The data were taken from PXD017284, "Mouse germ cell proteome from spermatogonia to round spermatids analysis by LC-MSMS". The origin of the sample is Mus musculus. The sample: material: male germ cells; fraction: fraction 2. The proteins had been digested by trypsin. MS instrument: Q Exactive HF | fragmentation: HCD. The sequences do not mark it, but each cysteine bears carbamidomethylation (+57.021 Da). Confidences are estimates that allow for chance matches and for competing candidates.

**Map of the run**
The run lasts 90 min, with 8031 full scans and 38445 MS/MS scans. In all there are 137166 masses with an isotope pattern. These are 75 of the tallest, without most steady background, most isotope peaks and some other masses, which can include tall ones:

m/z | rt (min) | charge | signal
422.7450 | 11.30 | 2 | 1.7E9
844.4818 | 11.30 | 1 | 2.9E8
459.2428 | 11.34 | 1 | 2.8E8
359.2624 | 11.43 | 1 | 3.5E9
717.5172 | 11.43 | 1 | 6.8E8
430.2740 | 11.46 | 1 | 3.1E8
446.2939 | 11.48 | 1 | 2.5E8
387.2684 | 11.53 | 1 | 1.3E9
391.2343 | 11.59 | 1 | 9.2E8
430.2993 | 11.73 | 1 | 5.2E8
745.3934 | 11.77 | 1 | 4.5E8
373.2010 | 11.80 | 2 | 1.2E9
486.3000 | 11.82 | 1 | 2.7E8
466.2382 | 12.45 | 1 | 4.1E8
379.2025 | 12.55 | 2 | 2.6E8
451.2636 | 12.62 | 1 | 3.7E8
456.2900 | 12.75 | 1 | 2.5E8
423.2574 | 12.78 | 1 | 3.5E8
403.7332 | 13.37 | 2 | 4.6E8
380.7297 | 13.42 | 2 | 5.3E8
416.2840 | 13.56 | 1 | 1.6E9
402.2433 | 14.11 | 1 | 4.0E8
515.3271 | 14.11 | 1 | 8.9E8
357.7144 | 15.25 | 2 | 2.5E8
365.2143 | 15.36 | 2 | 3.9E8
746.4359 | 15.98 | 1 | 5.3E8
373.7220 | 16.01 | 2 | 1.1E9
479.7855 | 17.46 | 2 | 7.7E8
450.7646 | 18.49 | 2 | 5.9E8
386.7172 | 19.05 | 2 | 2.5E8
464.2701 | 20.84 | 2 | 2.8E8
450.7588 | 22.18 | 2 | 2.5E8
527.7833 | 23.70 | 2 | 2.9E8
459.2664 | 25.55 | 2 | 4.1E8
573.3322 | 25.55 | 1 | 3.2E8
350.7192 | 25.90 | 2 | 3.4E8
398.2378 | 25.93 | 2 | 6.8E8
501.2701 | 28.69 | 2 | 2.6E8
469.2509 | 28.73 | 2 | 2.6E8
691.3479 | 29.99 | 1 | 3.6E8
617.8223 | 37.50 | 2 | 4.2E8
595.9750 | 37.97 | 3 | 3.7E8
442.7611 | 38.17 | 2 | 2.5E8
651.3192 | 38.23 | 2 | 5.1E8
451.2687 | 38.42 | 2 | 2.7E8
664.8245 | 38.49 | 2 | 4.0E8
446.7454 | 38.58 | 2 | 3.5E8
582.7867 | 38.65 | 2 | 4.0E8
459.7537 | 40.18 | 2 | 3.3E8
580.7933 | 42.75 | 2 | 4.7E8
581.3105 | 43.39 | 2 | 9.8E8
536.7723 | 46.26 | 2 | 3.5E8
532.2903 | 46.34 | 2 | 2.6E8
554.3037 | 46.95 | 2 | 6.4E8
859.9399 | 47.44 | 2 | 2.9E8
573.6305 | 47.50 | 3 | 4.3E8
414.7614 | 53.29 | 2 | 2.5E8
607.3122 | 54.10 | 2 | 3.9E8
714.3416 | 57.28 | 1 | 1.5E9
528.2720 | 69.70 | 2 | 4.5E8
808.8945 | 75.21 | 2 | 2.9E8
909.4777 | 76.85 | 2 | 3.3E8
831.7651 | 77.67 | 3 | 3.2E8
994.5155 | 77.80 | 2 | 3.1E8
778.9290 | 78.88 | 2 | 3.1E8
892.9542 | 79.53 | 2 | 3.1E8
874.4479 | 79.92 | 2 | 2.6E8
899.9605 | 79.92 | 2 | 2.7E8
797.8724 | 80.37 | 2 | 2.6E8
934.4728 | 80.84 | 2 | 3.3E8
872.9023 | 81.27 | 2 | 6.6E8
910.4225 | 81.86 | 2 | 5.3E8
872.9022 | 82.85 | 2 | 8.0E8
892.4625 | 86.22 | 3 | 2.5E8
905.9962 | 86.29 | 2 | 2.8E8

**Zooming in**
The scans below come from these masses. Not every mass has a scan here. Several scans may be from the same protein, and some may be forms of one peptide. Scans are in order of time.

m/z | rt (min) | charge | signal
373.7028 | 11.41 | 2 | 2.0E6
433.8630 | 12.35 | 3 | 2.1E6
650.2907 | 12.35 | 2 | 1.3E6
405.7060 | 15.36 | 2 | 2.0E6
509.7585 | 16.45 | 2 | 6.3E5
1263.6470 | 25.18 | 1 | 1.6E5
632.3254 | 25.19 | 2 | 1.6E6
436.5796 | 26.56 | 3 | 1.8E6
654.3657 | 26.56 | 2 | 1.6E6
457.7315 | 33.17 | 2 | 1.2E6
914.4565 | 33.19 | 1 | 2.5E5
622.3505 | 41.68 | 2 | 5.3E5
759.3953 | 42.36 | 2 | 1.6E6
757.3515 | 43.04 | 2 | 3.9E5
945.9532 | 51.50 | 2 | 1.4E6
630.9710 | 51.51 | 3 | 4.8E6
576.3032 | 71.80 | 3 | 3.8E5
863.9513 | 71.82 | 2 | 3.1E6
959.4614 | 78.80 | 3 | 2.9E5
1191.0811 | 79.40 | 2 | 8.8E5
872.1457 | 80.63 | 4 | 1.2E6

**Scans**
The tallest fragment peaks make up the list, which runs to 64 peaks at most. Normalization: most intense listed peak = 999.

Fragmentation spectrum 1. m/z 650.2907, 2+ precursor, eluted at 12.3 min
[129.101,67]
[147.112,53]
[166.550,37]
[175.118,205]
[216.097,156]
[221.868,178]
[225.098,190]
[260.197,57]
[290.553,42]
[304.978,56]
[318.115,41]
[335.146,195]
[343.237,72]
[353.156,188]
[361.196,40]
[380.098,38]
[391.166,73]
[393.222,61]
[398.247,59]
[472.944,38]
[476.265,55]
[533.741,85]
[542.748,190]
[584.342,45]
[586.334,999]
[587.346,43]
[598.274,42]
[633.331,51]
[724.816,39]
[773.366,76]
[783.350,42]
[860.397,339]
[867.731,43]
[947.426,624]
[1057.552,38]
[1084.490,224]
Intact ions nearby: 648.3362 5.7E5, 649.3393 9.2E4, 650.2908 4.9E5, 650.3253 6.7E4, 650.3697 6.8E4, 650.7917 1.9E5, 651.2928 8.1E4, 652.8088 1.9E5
Interpreted peaks:
947.43 → y8
860.40 → y7
1084.49 → y9
175.12 → y1
335.15 → b3-H2O
542.75 → y9++
225.10 → int(HS)
353.16 → b3
216.10 → b2
533.74 → y9-H2O++
773.37 → y6
361.20 → y2
Sequence: SQHSSSTSHWR
Reliability: firm, 99%
From: Endoplasmic reticulum aminopeptidase 1 (Erap1, Q9EQH2)

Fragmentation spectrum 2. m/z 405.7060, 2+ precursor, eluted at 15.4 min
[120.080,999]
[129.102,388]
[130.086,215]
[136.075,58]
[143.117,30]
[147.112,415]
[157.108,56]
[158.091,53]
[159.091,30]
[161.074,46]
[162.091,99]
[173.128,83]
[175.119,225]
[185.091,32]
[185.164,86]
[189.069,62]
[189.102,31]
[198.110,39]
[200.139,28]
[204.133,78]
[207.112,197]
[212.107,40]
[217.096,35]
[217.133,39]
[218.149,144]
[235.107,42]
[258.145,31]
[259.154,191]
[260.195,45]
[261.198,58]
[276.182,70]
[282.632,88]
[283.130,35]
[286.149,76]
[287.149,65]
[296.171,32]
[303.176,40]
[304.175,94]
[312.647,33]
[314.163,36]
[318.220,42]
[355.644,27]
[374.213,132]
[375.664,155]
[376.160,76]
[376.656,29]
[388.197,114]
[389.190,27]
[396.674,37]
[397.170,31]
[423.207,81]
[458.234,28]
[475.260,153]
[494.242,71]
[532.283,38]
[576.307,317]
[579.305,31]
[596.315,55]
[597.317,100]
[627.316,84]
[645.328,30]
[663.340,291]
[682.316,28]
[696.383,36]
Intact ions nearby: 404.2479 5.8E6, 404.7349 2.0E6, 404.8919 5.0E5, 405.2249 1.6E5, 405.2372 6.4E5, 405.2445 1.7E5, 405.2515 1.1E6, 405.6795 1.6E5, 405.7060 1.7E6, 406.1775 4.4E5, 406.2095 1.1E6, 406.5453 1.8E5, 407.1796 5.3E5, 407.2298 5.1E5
Interpreted peaks:
120.08 → F immonium
576.31 → y5
663.34 → y6
175.12 → y1
207.11 → a2
475.26 → y4
374.21 → y3
286.15 → y2-NH3
157.11 → y1-H2O
158.09 → y1-NH3
235.11 → b2
303.18 → y2
217.10 → b2-H2O
645.33 → y6-H2O
458.23 → y4-NH3
Sequence: FSTTAQR
Reliability: firm, 99%
From: Kinesin-like protein KIF20B (Kif20b, Q80WE4)

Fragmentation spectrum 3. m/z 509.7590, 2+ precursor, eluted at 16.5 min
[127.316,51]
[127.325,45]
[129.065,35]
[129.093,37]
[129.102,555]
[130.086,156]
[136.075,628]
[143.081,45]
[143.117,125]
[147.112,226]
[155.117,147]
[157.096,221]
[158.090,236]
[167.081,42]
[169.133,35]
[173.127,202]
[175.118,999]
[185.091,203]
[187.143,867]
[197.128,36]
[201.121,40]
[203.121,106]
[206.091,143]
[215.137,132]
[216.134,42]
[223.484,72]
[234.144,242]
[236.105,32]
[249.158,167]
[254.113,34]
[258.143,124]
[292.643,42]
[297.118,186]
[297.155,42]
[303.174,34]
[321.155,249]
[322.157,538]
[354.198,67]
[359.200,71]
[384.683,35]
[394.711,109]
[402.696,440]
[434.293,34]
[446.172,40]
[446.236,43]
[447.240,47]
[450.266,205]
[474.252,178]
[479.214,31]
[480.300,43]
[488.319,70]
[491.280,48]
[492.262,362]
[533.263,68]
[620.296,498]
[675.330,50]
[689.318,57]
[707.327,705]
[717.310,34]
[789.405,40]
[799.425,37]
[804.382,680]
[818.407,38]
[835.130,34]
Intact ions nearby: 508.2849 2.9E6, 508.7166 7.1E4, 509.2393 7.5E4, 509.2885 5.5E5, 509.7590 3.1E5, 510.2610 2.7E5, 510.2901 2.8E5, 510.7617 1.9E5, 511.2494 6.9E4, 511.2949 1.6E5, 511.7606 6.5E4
Interpreted peaks:
175.12 → y1
187.14 → a2
707.33 → y7
804.38 → y8
620.30 → y6
402.70 → y8++
158.09 → y1-NH3
157.10 → int(PS-CO)
185.09 → int(PS)
215.14 → b2
359.20 → y3
533.26 → y5
689.32 → y7-H2O
446.24 → y4
167.08 → int(PS-H2O)
197.13 → b2-H2O
Sequence: TLPSSSSPSR
Reliability: firm, 99%
From: AN1-type zinc finger protein 2B (Zfand2b, Q91X58)

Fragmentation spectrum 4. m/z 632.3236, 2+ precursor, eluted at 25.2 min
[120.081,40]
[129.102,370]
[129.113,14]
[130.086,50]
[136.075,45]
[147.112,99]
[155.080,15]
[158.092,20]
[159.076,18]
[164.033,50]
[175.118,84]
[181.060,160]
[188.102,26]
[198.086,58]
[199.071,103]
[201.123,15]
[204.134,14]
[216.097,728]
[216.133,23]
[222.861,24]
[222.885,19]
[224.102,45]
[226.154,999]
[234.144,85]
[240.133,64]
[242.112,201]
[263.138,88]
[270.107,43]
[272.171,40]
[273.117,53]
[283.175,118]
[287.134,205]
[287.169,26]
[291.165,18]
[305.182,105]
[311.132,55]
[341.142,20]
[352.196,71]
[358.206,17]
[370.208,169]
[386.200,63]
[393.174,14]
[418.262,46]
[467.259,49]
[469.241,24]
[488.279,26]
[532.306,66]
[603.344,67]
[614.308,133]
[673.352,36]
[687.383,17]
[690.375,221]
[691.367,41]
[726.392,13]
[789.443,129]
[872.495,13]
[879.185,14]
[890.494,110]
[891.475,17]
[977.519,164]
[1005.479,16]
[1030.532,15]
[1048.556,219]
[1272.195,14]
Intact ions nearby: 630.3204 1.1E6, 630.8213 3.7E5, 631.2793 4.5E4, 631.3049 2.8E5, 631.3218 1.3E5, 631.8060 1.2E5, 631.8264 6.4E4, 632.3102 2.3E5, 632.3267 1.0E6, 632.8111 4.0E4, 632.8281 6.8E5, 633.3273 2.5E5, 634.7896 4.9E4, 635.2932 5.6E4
Interpreted peaks:
216.10 → b2
129.10 → y1-H2O
690.38 → y7
1048.56 → y11
287.13 → b3
370.21 → int(ANIA)
977.52 → y10
789.44 → y8
890.49 → y9
305.18 → y3
199.07 → b2-NH3
147.11 → y1
234.14 → y2
603.34 → y6
532.31 → y5
386.20 → int(SANI)
198.09 → b2-H2O
273.12 → int(SAN)
130.09 → y1-NH3
418.26 → y4
270.11 → b3-NH3
673.35 → y7-NH3
287.17 → y3-H2O
188.10 → a2
216.13 → y2-H2O
159.08 → int(AS)
201.12 → int(TV)
Sequence: SQASTVSANIASK
Reliability: good, 90%
From: Kinesin-like protein KIF20B (Kif20b, Q80WE4)

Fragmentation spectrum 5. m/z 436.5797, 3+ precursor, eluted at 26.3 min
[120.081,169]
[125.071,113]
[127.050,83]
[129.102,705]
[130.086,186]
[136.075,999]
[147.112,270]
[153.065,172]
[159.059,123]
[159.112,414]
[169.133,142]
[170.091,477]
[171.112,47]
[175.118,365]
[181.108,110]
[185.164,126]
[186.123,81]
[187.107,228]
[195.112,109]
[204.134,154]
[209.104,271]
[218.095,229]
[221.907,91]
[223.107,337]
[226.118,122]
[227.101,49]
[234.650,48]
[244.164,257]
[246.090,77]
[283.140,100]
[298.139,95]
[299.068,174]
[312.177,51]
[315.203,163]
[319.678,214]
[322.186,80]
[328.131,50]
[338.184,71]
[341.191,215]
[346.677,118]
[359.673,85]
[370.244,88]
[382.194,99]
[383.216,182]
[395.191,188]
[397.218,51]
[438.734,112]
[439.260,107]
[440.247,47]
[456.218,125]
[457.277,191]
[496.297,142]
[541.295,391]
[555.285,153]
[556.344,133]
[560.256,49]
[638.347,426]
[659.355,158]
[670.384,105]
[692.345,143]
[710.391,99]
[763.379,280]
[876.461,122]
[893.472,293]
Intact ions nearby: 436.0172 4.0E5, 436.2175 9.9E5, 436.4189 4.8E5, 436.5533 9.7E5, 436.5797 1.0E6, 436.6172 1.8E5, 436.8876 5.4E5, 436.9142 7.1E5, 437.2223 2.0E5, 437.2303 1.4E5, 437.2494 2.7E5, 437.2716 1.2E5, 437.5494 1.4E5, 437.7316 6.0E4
Interpreted peaks:
129.10 → y1-H2O
638.35 → y6
541.30 → y5
147.11 → y1
244.16 → y2
319.68 → y6++
457.28 → b4
395.19 → int(PPEA)
130.09 → y1-NH3
315.20 → y3
556.34 → b5
439.26 → b4-H2O
670.38 → b6
298.14 → int(PEA)
370.24 → b3
440.25 → b4-NH3
Sequence: KLQSVNPPEAPK
Reliability: firm, 99%
From: G-patch domain and KOW motifs-containing protein (Gpkow, Q56A08)

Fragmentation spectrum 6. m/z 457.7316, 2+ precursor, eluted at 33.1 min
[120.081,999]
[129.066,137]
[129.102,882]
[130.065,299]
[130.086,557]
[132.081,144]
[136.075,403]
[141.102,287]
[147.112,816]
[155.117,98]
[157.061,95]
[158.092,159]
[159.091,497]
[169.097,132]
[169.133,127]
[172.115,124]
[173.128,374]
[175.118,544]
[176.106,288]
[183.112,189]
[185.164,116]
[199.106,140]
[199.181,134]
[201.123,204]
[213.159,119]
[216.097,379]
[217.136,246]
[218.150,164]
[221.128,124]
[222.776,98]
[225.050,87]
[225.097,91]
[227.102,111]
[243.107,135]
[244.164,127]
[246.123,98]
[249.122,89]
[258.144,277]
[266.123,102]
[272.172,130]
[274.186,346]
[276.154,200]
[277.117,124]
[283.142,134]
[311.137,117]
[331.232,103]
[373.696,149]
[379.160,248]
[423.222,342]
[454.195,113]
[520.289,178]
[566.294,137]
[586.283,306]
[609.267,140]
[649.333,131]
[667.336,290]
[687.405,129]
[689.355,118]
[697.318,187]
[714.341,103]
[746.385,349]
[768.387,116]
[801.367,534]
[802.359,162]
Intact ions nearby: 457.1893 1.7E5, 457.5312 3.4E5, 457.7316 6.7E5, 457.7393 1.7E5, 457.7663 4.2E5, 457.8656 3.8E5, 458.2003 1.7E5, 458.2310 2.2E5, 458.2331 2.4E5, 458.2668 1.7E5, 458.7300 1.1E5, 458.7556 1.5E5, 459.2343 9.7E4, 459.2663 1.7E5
Interpreted peaks:
120.08 → F immonium
129.10 → y1-H2O
147.11 → y1
130.09 → y1-NH3
801.37 → y6
136.08 → Y immonium
173.13 → a2
423.22 → y3
586.28 → y4
258.14 → y2-H2O
379.16 → int(SQY)
201.12 → b2
276.15 → y2
183.11 → b2-H2O
697.32 → y5-NH3
714.34 → y5
Sequence: LSQYFEK
Reliability: firm, 99%
From: MKIAA4127 protein (Bltp3a, Q570Z6)

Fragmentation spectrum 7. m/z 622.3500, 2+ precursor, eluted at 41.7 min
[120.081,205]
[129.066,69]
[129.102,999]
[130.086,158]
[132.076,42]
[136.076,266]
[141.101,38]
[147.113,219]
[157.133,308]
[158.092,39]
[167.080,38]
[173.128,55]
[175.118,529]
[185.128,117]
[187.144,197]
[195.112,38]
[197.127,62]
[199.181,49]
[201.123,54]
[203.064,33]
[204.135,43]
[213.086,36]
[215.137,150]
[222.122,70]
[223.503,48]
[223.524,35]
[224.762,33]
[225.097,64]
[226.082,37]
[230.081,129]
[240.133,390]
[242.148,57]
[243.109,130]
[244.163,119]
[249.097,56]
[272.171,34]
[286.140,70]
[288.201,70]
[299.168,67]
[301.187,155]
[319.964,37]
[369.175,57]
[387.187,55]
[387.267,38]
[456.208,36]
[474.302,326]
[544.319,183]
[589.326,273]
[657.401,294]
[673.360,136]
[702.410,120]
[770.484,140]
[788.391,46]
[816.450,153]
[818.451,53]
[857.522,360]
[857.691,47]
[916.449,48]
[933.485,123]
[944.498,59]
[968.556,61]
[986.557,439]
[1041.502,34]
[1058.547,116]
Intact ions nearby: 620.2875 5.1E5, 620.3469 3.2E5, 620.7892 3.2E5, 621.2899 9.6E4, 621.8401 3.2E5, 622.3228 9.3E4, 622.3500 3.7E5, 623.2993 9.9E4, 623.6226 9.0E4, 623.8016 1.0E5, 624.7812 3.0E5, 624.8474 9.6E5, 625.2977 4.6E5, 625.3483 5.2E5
Interpreted peaks:
175.12 → y1
986.56 → y8
240.13 → b2-H2O
857.52 → y7
657.40 → y5
544.32 → y4
770.48 → y6
288.20 → y2
968.56 → y8-H2O
369.18 → b3-H2O
387.19 → b3
158.09 → y1-NH3
456.21 → b4-H2O
Sequence: EKESLIQQLR
Reliability: firm, 99%
From: Kinesin-like protein KIF20B (Kif20b, Q80WE4)

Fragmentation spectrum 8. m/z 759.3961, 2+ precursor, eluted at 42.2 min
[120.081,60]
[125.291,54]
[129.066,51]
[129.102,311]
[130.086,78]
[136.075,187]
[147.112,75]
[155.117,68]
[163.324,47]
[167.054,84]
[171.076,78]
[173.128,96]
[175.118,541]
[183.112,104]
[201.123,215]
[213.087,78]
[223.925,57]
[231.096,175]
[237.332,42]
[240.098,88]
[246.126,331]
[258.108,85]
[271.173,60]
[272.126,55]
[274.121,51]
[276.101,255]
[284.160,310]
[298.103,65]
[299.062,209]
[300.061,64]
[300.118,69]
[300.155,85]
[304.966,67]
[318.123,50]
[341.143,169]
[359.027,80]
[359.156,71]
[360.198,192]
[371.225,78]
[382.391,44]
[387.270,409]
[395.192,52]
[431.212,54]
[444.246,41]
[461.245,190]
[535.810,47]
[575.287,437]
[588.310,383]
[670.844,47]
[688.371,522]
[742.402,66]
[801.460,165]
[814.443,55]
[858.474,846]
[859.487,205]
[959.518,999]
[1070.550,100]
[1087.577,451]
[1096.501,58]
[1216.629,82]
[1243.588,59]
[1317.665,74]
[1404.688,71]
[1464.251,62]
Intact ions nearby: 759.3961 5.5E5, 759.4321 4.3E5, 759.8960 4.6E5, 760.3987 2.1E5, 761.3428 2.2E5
Interpreted peaks:
959.52 → y10
858.47 → y9
175.12 → y1
688.37 → y7
1087.58 → y11
575.29 → y6
284.16 → b3-H2O
201.12 → b2
360.20 → y4
461.25 → y5
231.10 → int(TE)
341.14 → int(TEQ-H2O)
801.46 → y8
183.11 → b2-H2O
1070.55 → y11-NH3
173.13 → a2
240.10 → int(EQ-H2O)
258.11 → int(EQ)
1216.63 → y12
213.09 → int(TE-H2O)
1317.67 → y13
359.16 → int(TEQ)
1404.69 → y14
431.21 → b4
129.07 → int(GA)
Sequence: LSTEQTGLLNTGGAR
Reliability: firm, 99%
From: Predicted gene, 61617 (Gm61617, A0ABA7IXC7)

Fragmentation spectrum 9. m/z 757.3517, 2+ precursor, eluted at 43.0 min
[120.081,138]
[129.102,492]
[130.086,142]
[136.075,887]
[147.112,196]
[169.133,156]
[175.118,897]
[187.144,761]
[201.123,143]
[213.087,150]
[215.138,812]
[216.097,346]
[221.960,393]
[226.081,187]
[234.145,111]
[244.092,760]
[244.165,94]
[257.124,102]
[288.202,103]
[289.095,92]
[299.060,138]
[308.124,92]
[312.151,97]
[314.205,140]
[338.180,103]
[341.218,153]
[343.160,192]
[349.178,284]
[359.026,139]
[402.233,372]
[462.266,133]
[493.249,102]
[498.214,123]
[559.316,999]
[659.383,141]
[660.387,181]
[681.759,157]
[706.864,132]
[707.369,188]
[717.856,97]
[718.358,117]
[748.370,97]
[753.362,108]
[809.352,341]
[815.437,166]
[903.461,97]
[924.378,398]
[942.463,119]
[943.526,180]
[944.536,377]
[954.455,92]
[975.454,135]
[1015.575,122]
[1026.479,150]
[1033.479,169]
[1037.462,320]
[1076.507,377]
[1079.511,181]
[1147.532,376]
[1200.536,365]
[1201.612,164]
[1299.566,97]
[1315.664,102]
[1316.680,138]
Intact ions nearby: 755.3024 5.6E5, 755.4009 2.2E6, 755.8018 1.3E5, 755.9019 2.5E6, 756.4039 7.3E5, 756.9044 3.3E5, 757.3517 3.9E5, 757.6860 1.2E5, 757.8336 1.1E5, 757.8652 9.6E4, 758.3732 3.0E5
Interpreted peaks: no ion series assigned
Sequence: no confident match

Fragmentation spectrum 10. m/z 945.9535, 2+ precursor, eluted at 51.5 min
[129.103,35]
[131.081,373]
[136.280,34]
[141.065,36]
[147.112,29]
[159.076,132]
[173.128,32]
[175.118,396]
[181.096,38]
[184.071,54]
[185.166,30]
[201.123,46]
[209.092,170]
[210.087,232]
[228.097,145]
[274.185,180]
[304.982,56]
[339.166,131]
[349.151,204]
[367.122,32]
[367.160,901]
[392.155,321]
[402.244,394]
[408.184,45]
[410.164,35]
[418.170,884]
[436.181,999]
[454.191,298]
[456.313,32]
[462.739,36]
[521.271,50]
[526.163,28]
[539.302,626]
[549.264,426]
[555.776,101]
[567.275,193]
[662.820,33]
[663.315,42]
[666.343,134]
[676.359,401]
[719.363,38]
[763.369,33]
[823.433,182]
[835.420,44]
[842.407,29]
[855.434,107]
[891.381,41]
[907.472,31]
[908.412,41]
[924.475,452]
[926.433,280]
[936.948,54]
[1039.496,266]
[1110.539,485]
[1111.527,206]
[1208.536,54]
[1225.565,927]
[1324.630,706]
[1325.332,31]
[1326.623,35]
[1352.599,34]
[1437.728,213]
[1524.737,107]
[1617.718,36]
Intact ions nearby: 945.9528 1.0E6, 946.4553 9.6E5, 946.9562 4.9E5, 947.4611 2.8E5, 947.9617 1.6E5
Interpreted peaks:
436.18 → b5-H2O
1225.57 → y10
367.16 → b4
1324.63 → y11
539.30 → y4
1110.54 → y9
924.48 → y7
549.26 → b6-H2O
676.36 → y5
175.12 → y1
402.24 → y3
131.08 → int(GT-CO)
454.19 → b5
1039.50 → y8
1437.73 → y12
349.15 → b4-H2O
567.28 → b6
823.43 → y6
274.19 → y2
209.09 → b2
666.34 → b7
159.08 → int(GT)
339.17 → a4
1524.74 → y13
555.78 → y9++
936.95 → precursor-H2O++
1208.54 → y10-NH3
201.12 → int(SL)
719.36 → y12++
181.10 → a2
141.07 → int(GT-H2O)
1617.72 → b15
1352.60 → b13
662.82 → y11++
173.13 → int(SL-CO)
Sequence: [-17.0265]-QPGTSLVDADTFHHQVR
Reliability: firm, 99%
From: Emerin (Emd, O08579)

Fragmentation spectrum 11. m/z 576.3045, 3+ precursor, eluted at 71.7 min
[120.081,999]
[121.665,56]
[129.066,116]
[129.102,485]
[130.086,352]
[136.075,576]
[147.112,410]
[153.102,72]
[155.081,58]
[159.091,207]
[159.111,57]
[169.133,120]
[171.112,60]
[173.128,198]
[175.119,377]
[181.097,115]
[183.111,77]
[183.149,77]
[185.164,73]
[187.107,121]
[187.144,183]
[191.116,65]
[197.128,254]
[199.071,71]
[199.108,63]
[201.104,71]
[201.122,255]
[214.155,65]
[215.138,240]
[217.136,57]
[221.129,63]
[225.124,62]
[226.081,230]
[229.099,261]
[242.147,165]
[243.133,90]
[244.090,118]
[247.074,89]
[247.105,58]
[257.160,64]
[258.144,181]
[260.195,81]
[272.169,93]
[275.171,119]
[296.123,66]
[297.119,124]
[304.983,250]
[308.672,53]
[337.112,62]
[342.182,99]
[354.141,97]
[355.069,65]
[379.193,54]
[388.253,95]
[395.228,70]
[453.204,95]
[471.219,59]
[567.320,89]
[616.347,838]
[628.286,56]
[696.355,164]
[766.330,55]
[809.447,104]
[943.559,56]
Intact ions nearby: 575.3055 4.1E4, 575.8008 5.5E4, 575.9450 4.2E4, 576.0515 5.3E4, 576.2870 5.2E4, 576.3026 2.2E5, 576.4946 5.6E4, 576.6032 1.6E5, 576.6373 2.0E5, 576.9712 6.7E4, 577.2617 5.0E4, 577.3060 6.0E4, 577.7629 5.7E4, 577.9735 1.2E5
Interpreted peaks:
616.35 → y5
129.10 → y1-H2O
147.11 → y1
130.09 → y1-NH3
226.08 → b2-H2O
258.14 → y2-NH3
297.12 → b3-H2O
275.17 → y2
244.09 → b2
342.18 → int(IPM)
354.14 → b4-H2O
453.20 → b5-H2O
388.25 → y3
257.16 → y2-H2O
471.22 → b5
943.56 → y8
766.33 → b8-H2O
308.67 → y5++
Sequence: ENAGVDPTLTIPMIQK
Reliability: good, 90%
From: G-patch domain and KOW motifs-containing protein (Gpkow, Q56A08)

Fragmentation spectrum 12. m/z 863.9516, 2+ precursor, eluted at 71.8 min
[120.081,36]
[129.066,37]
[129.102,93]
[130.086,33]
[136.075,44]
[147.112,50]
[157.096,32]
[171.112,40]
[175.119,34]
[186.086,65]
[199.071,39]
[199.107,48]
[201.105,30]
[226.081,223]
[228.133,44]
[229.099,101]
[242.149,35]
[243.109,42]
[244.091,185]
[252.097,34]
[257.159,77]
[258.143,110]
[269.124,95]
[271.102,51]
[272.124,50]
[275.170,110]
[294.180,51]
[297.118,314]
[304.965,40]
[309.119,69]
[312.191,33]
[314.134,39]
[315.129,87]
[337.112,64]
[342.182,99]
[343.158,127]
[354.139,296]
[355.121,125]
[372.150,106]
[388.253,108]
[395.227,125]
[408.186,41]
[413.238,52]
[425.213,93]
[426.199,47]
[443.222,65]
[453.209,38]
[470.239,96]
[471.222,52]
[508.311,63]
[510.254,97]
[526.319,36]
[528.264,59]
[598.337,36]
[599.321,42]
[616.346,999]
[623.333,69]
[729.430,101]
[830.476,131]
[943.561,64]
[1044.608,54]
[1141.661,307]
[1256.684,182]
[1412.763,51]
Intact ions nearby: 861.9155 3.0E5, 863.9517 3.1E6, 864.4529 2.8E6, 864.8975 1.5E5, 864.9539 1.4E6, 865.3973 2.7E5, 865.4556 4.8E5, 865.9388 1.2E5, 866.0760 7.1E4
The same neutral mass as scan 11, in a different charge state and at about the same time. Shared peaks include scan 11's b2, b5, y1, y2, y3, y5 and y8.
Interpreted peaks:
616.35 → y5
297.12 → b3-H2O
1141.66 → y10
354.14 → b4-H2O
226.08 → b2-H2O
244.09 → b2
1256.68 → y11
830.48 → y7
343.16 → int(AGVD)
355.12 → b4-NH3
275.17 → y2
258.14 → y2-NH3
388.25 → y3
372.15 → b4
729.43 → y6
229.10 → int(PM)
342.18 → int(IPM)
470.24 → int(PMIQ)
129.10 → y1-H2O
315.13 → b3
257.16 → y2-H2O
186.09 → int(NA)
443.22 → a5
943.56 → y8
1044.61 → y9
471.22 → b5
413.24 → int(PTLT)
294.18 → int(PTL-H2O)
1412.76 → y13
272.12 → int(GVD)
147.11 → y1
199.11 → int(PT)
228.13 → int(AGV)
599.32 → y5-NH3
243.11 → int(NAG)
171.11 → int(PT-CO)
314.13 → int(DPT)
453.21 → b5-H2O
129.07 → int(AG)
526.32 → int(PTLTI)
242.15 → int(IQ)
312.19 → int(PTL)
130.09 → y1-NH3
157.10 → int(GV)
201.11 → int(PM-CO)
Sequence: ENAGVDPTLTIPMIQK
Reliability: firm, 99%
From: G-patch domain and KOW motifs-containing protein (Gpkow, Q56A08)

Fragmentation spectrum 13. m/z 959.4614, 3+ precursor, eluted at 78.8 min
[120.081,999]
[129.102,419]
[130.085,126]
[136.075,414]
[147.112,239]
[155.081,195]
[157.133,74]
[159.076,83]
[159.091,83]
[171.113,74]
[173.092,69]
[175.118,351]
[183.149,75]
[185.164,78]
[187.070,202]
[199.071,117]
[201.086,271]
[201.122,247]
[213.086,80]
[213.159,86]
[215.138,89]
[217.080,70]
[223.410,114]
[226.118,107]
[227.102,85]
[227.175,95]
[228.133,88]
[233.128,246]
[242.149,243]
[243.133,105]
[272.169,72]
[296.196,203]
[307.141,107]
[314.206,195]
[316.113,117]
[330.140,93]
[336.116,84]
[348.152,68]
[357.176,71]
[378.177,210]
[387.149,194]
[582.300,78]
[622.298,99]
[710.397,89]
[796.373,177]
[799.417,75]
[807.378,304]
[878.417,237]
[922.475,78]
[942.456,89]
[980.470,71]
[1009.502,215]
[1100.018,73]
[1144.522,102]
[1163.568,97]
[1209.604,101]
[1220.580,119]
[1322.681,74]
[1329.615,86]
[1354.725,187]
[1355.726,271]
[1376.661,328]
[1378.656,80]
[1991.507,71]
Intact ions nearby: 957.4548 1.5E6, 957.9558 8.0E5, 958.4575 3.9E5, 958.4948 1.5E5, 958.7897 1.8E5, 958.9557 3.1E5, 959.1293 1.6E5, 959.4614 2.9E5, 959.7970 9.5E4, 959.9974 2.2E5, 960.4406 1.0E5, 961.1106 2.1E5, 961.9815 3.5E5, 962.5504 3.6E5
Interpreted peaks:
120.08 → F immonium
136.08 → Y immonium
175.12 → y1
201.09 → b2
1009.50 → y8
296.20 → int(ITV-H2O)
314.21 → int(ITV)
243.13 → y3++
1209.60 → y10
330.14 → b3-H2O
710.40 → y5
582.30 → y4
922.48 → y7
173.09 → a2
348.15 → b3
Sequence: EAFSELDM[+15.9949]TGDVLQITVSPDKPYFR at M+2
Reliability: good, 85%
Also possible: EAFSELDM[+15.9949]TGDVLQ[+0.9840]ITVSPDKPYFR at M+1 (speculative, 5%)
The extra dalton could be deamidation or an isotope peak.
From: Cell cycle checkpoint protein RAD1 (Rad1, Q9QWZ1)

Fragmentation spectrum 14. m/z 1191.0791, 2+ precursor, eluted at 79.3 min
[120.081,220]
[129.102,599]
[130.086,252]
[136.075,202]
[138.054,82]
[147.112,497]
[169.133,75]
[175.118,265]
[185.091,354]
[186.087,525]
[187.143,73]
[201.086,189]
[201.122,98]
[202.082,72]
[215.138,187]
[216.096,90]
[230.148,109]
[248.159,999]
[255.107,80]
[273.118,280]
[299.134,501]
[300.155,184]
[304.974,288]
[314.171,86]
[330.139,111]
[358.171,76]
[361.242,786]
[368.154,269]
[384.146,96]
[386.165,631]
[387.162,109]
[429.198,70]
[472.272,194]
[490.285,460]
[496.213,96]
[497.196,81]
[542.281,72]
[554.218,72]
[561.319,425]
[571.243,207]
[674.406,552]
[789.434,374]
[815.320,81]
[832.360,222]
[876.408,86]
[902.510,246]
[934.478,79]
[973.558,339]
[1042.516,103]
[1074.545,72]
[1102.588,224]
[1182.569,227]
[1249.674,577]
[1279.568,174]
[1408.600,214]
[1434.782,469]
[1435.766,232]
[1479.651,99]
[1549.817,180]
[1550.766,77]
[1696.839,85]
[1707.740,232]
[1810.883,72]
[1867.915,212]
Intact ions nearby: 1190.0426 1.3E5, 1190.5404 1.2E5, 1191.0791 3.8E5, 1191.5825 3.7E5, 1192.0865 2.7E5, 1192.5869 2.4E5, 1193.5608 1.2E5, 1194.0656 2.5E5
Interpreted peaks:
248.16 → y2
361.24 → y3
386.17 → b4
129.10 → y1-H2O
1249.67 → y11
674.41 → y6
186.09 → int(AN)
299.13 → b3
147.11 → y1
1434.78 → y13
490.29 → y4
561.32 → y5
789.43 → y7
185.09 → b2
973.56 → y9
273.12 → int(ANS)
368.15 → b4-H2O
130.09 → y1-NH3
902.51 → y8
1707.74 → b16
1182.57 → precursor-NH3++
1102.59 → y10
832.36 → b8
120.08 → F immonium
1408.60 → b13
1867.92 → y17
571.24 → b6
472.27 → y4-H2O
201.09 → int(EA)
215.14 → int(LT)
300.16 → int(ALD)
1549.82 → y14
1279.57 → b12
330.14 → int(NSQ)
230.15 → y2-H2O
387.16 → int(NSQG)
1479.65 → b14
496.21 → b5-H2O
216.10 → int(SQ)
314.17 → int(EAL)
497.20 → b5-NH3
815.32 → b8-NH3
255.11 → int(ANS-H2O)
934.48 → y17++
358.17 → a4
187.14 → int(LT-CO)
202.08 → int(NS)
554.22 → b6-NH3
429.20 → int(EALD)
Sequence: [+42.0106]-AANSQGNFDGKFEALDLAELTK
Reliability: firm, 99%
From: FUN14 domain-containing protein 2 (Fundc2, Q9D6K8)

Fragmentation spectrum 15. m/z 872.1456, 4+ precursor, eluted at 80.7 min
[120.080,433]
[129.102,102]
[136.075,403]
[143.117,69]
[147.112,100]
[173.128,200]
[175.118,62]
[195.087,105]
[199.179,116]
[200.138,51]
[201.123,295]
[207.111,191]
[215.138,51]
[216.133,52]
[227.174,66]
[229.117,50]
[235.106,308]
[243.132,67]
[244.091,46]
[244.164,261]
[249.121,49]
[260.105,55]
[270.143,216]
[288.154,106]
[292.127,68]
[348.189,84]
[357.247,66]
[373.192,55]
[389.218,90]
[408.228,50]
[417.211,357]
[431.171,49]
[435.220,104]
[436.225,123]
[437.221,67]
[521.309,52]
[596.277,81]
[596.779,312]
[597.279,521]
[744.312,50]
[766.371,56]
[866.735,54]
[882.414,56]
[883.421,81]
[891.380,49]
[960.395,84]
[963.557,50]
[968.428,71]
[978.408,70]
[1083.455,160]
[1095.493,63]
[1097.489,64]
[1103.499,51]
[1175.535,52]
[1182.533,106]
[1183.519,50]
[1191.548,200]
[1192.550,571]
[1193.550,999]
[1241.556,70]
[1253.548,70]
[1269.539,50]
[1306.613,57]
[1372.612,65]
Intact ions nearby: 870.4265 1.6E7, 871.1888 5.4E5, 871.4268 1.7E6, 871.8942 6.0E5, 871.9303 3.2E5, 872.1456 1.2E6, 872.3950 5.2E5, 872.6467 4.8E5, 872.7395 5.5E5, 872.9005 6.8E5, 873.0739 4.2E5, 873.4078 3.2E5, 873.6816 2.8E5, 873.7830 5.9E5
Interpreted peaks:
120.08 → F immonium
136.08 → Y immonium
244.16 → y2
1083.46 → y9
199.18 → a2
1182.53 → y10
129.10 → y1-H2O
147.11 → y1
968.43 → y8
1253.55 → y11
227.17 → b2
357.25 → y3
1306.61 → y12-H2O
766.37 → y6
431.17 → int(SDLD)
Sequence: LLPPNSSSSSFSYQFSDLDSAAVDSDMYDLPK at M+2
Reliability: good, 85%
Also possible: none of these (speculative, 15%)
From: Emerin (Emd, O08579)

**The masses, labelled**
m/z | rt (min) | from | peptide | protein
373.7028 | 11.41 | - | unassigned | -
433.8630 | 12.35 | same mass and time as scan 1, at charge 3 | SQHSSSTSHWR | Erap1
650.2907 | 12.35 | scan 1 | SQHSSSTSHWR | Erap1
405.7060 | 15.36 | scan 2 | FSTTAQR | Kif20b
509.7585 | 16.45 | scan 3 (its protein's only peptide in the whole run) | TLPSSSSPSR | Zfand2b (rests on one peptide)
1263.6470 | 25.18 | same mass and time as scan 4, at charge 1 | SQASTVSANIASK | Kif20b
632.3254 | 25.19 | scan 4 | SQASTVSANIASK | Kif20b
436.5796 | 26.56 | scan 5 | KLQSVNPPEAPK | Gpkow
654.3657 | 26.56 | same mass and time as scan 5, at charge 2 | KLQSVNPPEAPK | Gpkow
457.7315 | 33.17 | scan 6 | LSQYFEK | Bltp3a
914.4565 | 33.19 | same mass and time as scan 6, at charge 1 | LSQYFEK | Bltp3a
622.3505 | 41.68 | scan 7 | EKESLIQQLR | Kif20b
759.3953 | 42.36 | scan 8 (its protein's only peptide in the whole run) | LSTEQTGLLNTGGAR | Predicted gene, 61617 (A0ABA7IXC7) (rests on one peptide)
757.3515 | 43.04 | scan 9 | unassigned | -
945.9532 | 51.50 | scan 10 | [-17.0265]-QPGTSLVDADTFHHQVR | Emd
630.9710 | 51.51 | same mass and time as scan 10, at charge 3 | [-17.0265]-QPGTSLVDADTFHHQVR | Emd
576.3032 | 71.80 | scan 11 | ENAGVDPTLTIPMIQK | Gpkow
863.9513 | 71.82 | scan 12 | ENAGVDPTLTIPMIQK | Gpkow
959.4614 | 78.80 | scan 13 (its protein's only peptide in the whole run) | EAFSELDM[+15.9949]TGDVLQITVSPDKPYFR at M+2 | Rad1 (rests on one peptide)
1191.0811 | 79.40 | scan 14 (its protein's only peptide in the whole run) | [+42.0106]-AANSQGNFDGKFEALDLAELTK | Fundc2 (rests on one peptide)
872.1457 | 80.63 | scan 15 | LLPPNSSSSSFSYQFSDLDSAAVDSDMYDLPK at M+2 | Emd

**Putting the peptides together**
- Scans 2, 4 and 7: 3 peptides of Kinesin-like protein KIF20B (Kif20b, Q80WE4). These scans cover residues 470-476, 1070-1079 and 1666-1678 of its 1774 residues.
- Scans 5, 11 and 12: 2 peptides of G-patch domain and KOW motifs-containing protein (Gpkow, Q56A08). These scans cover residues 54-65 and 120-135 of its 488 residues.
- Scans 10 and 15: 2 peptides of Emerin (Emd, O08579). These scans cover residues 48-79 and 120-136 of its 259 residues.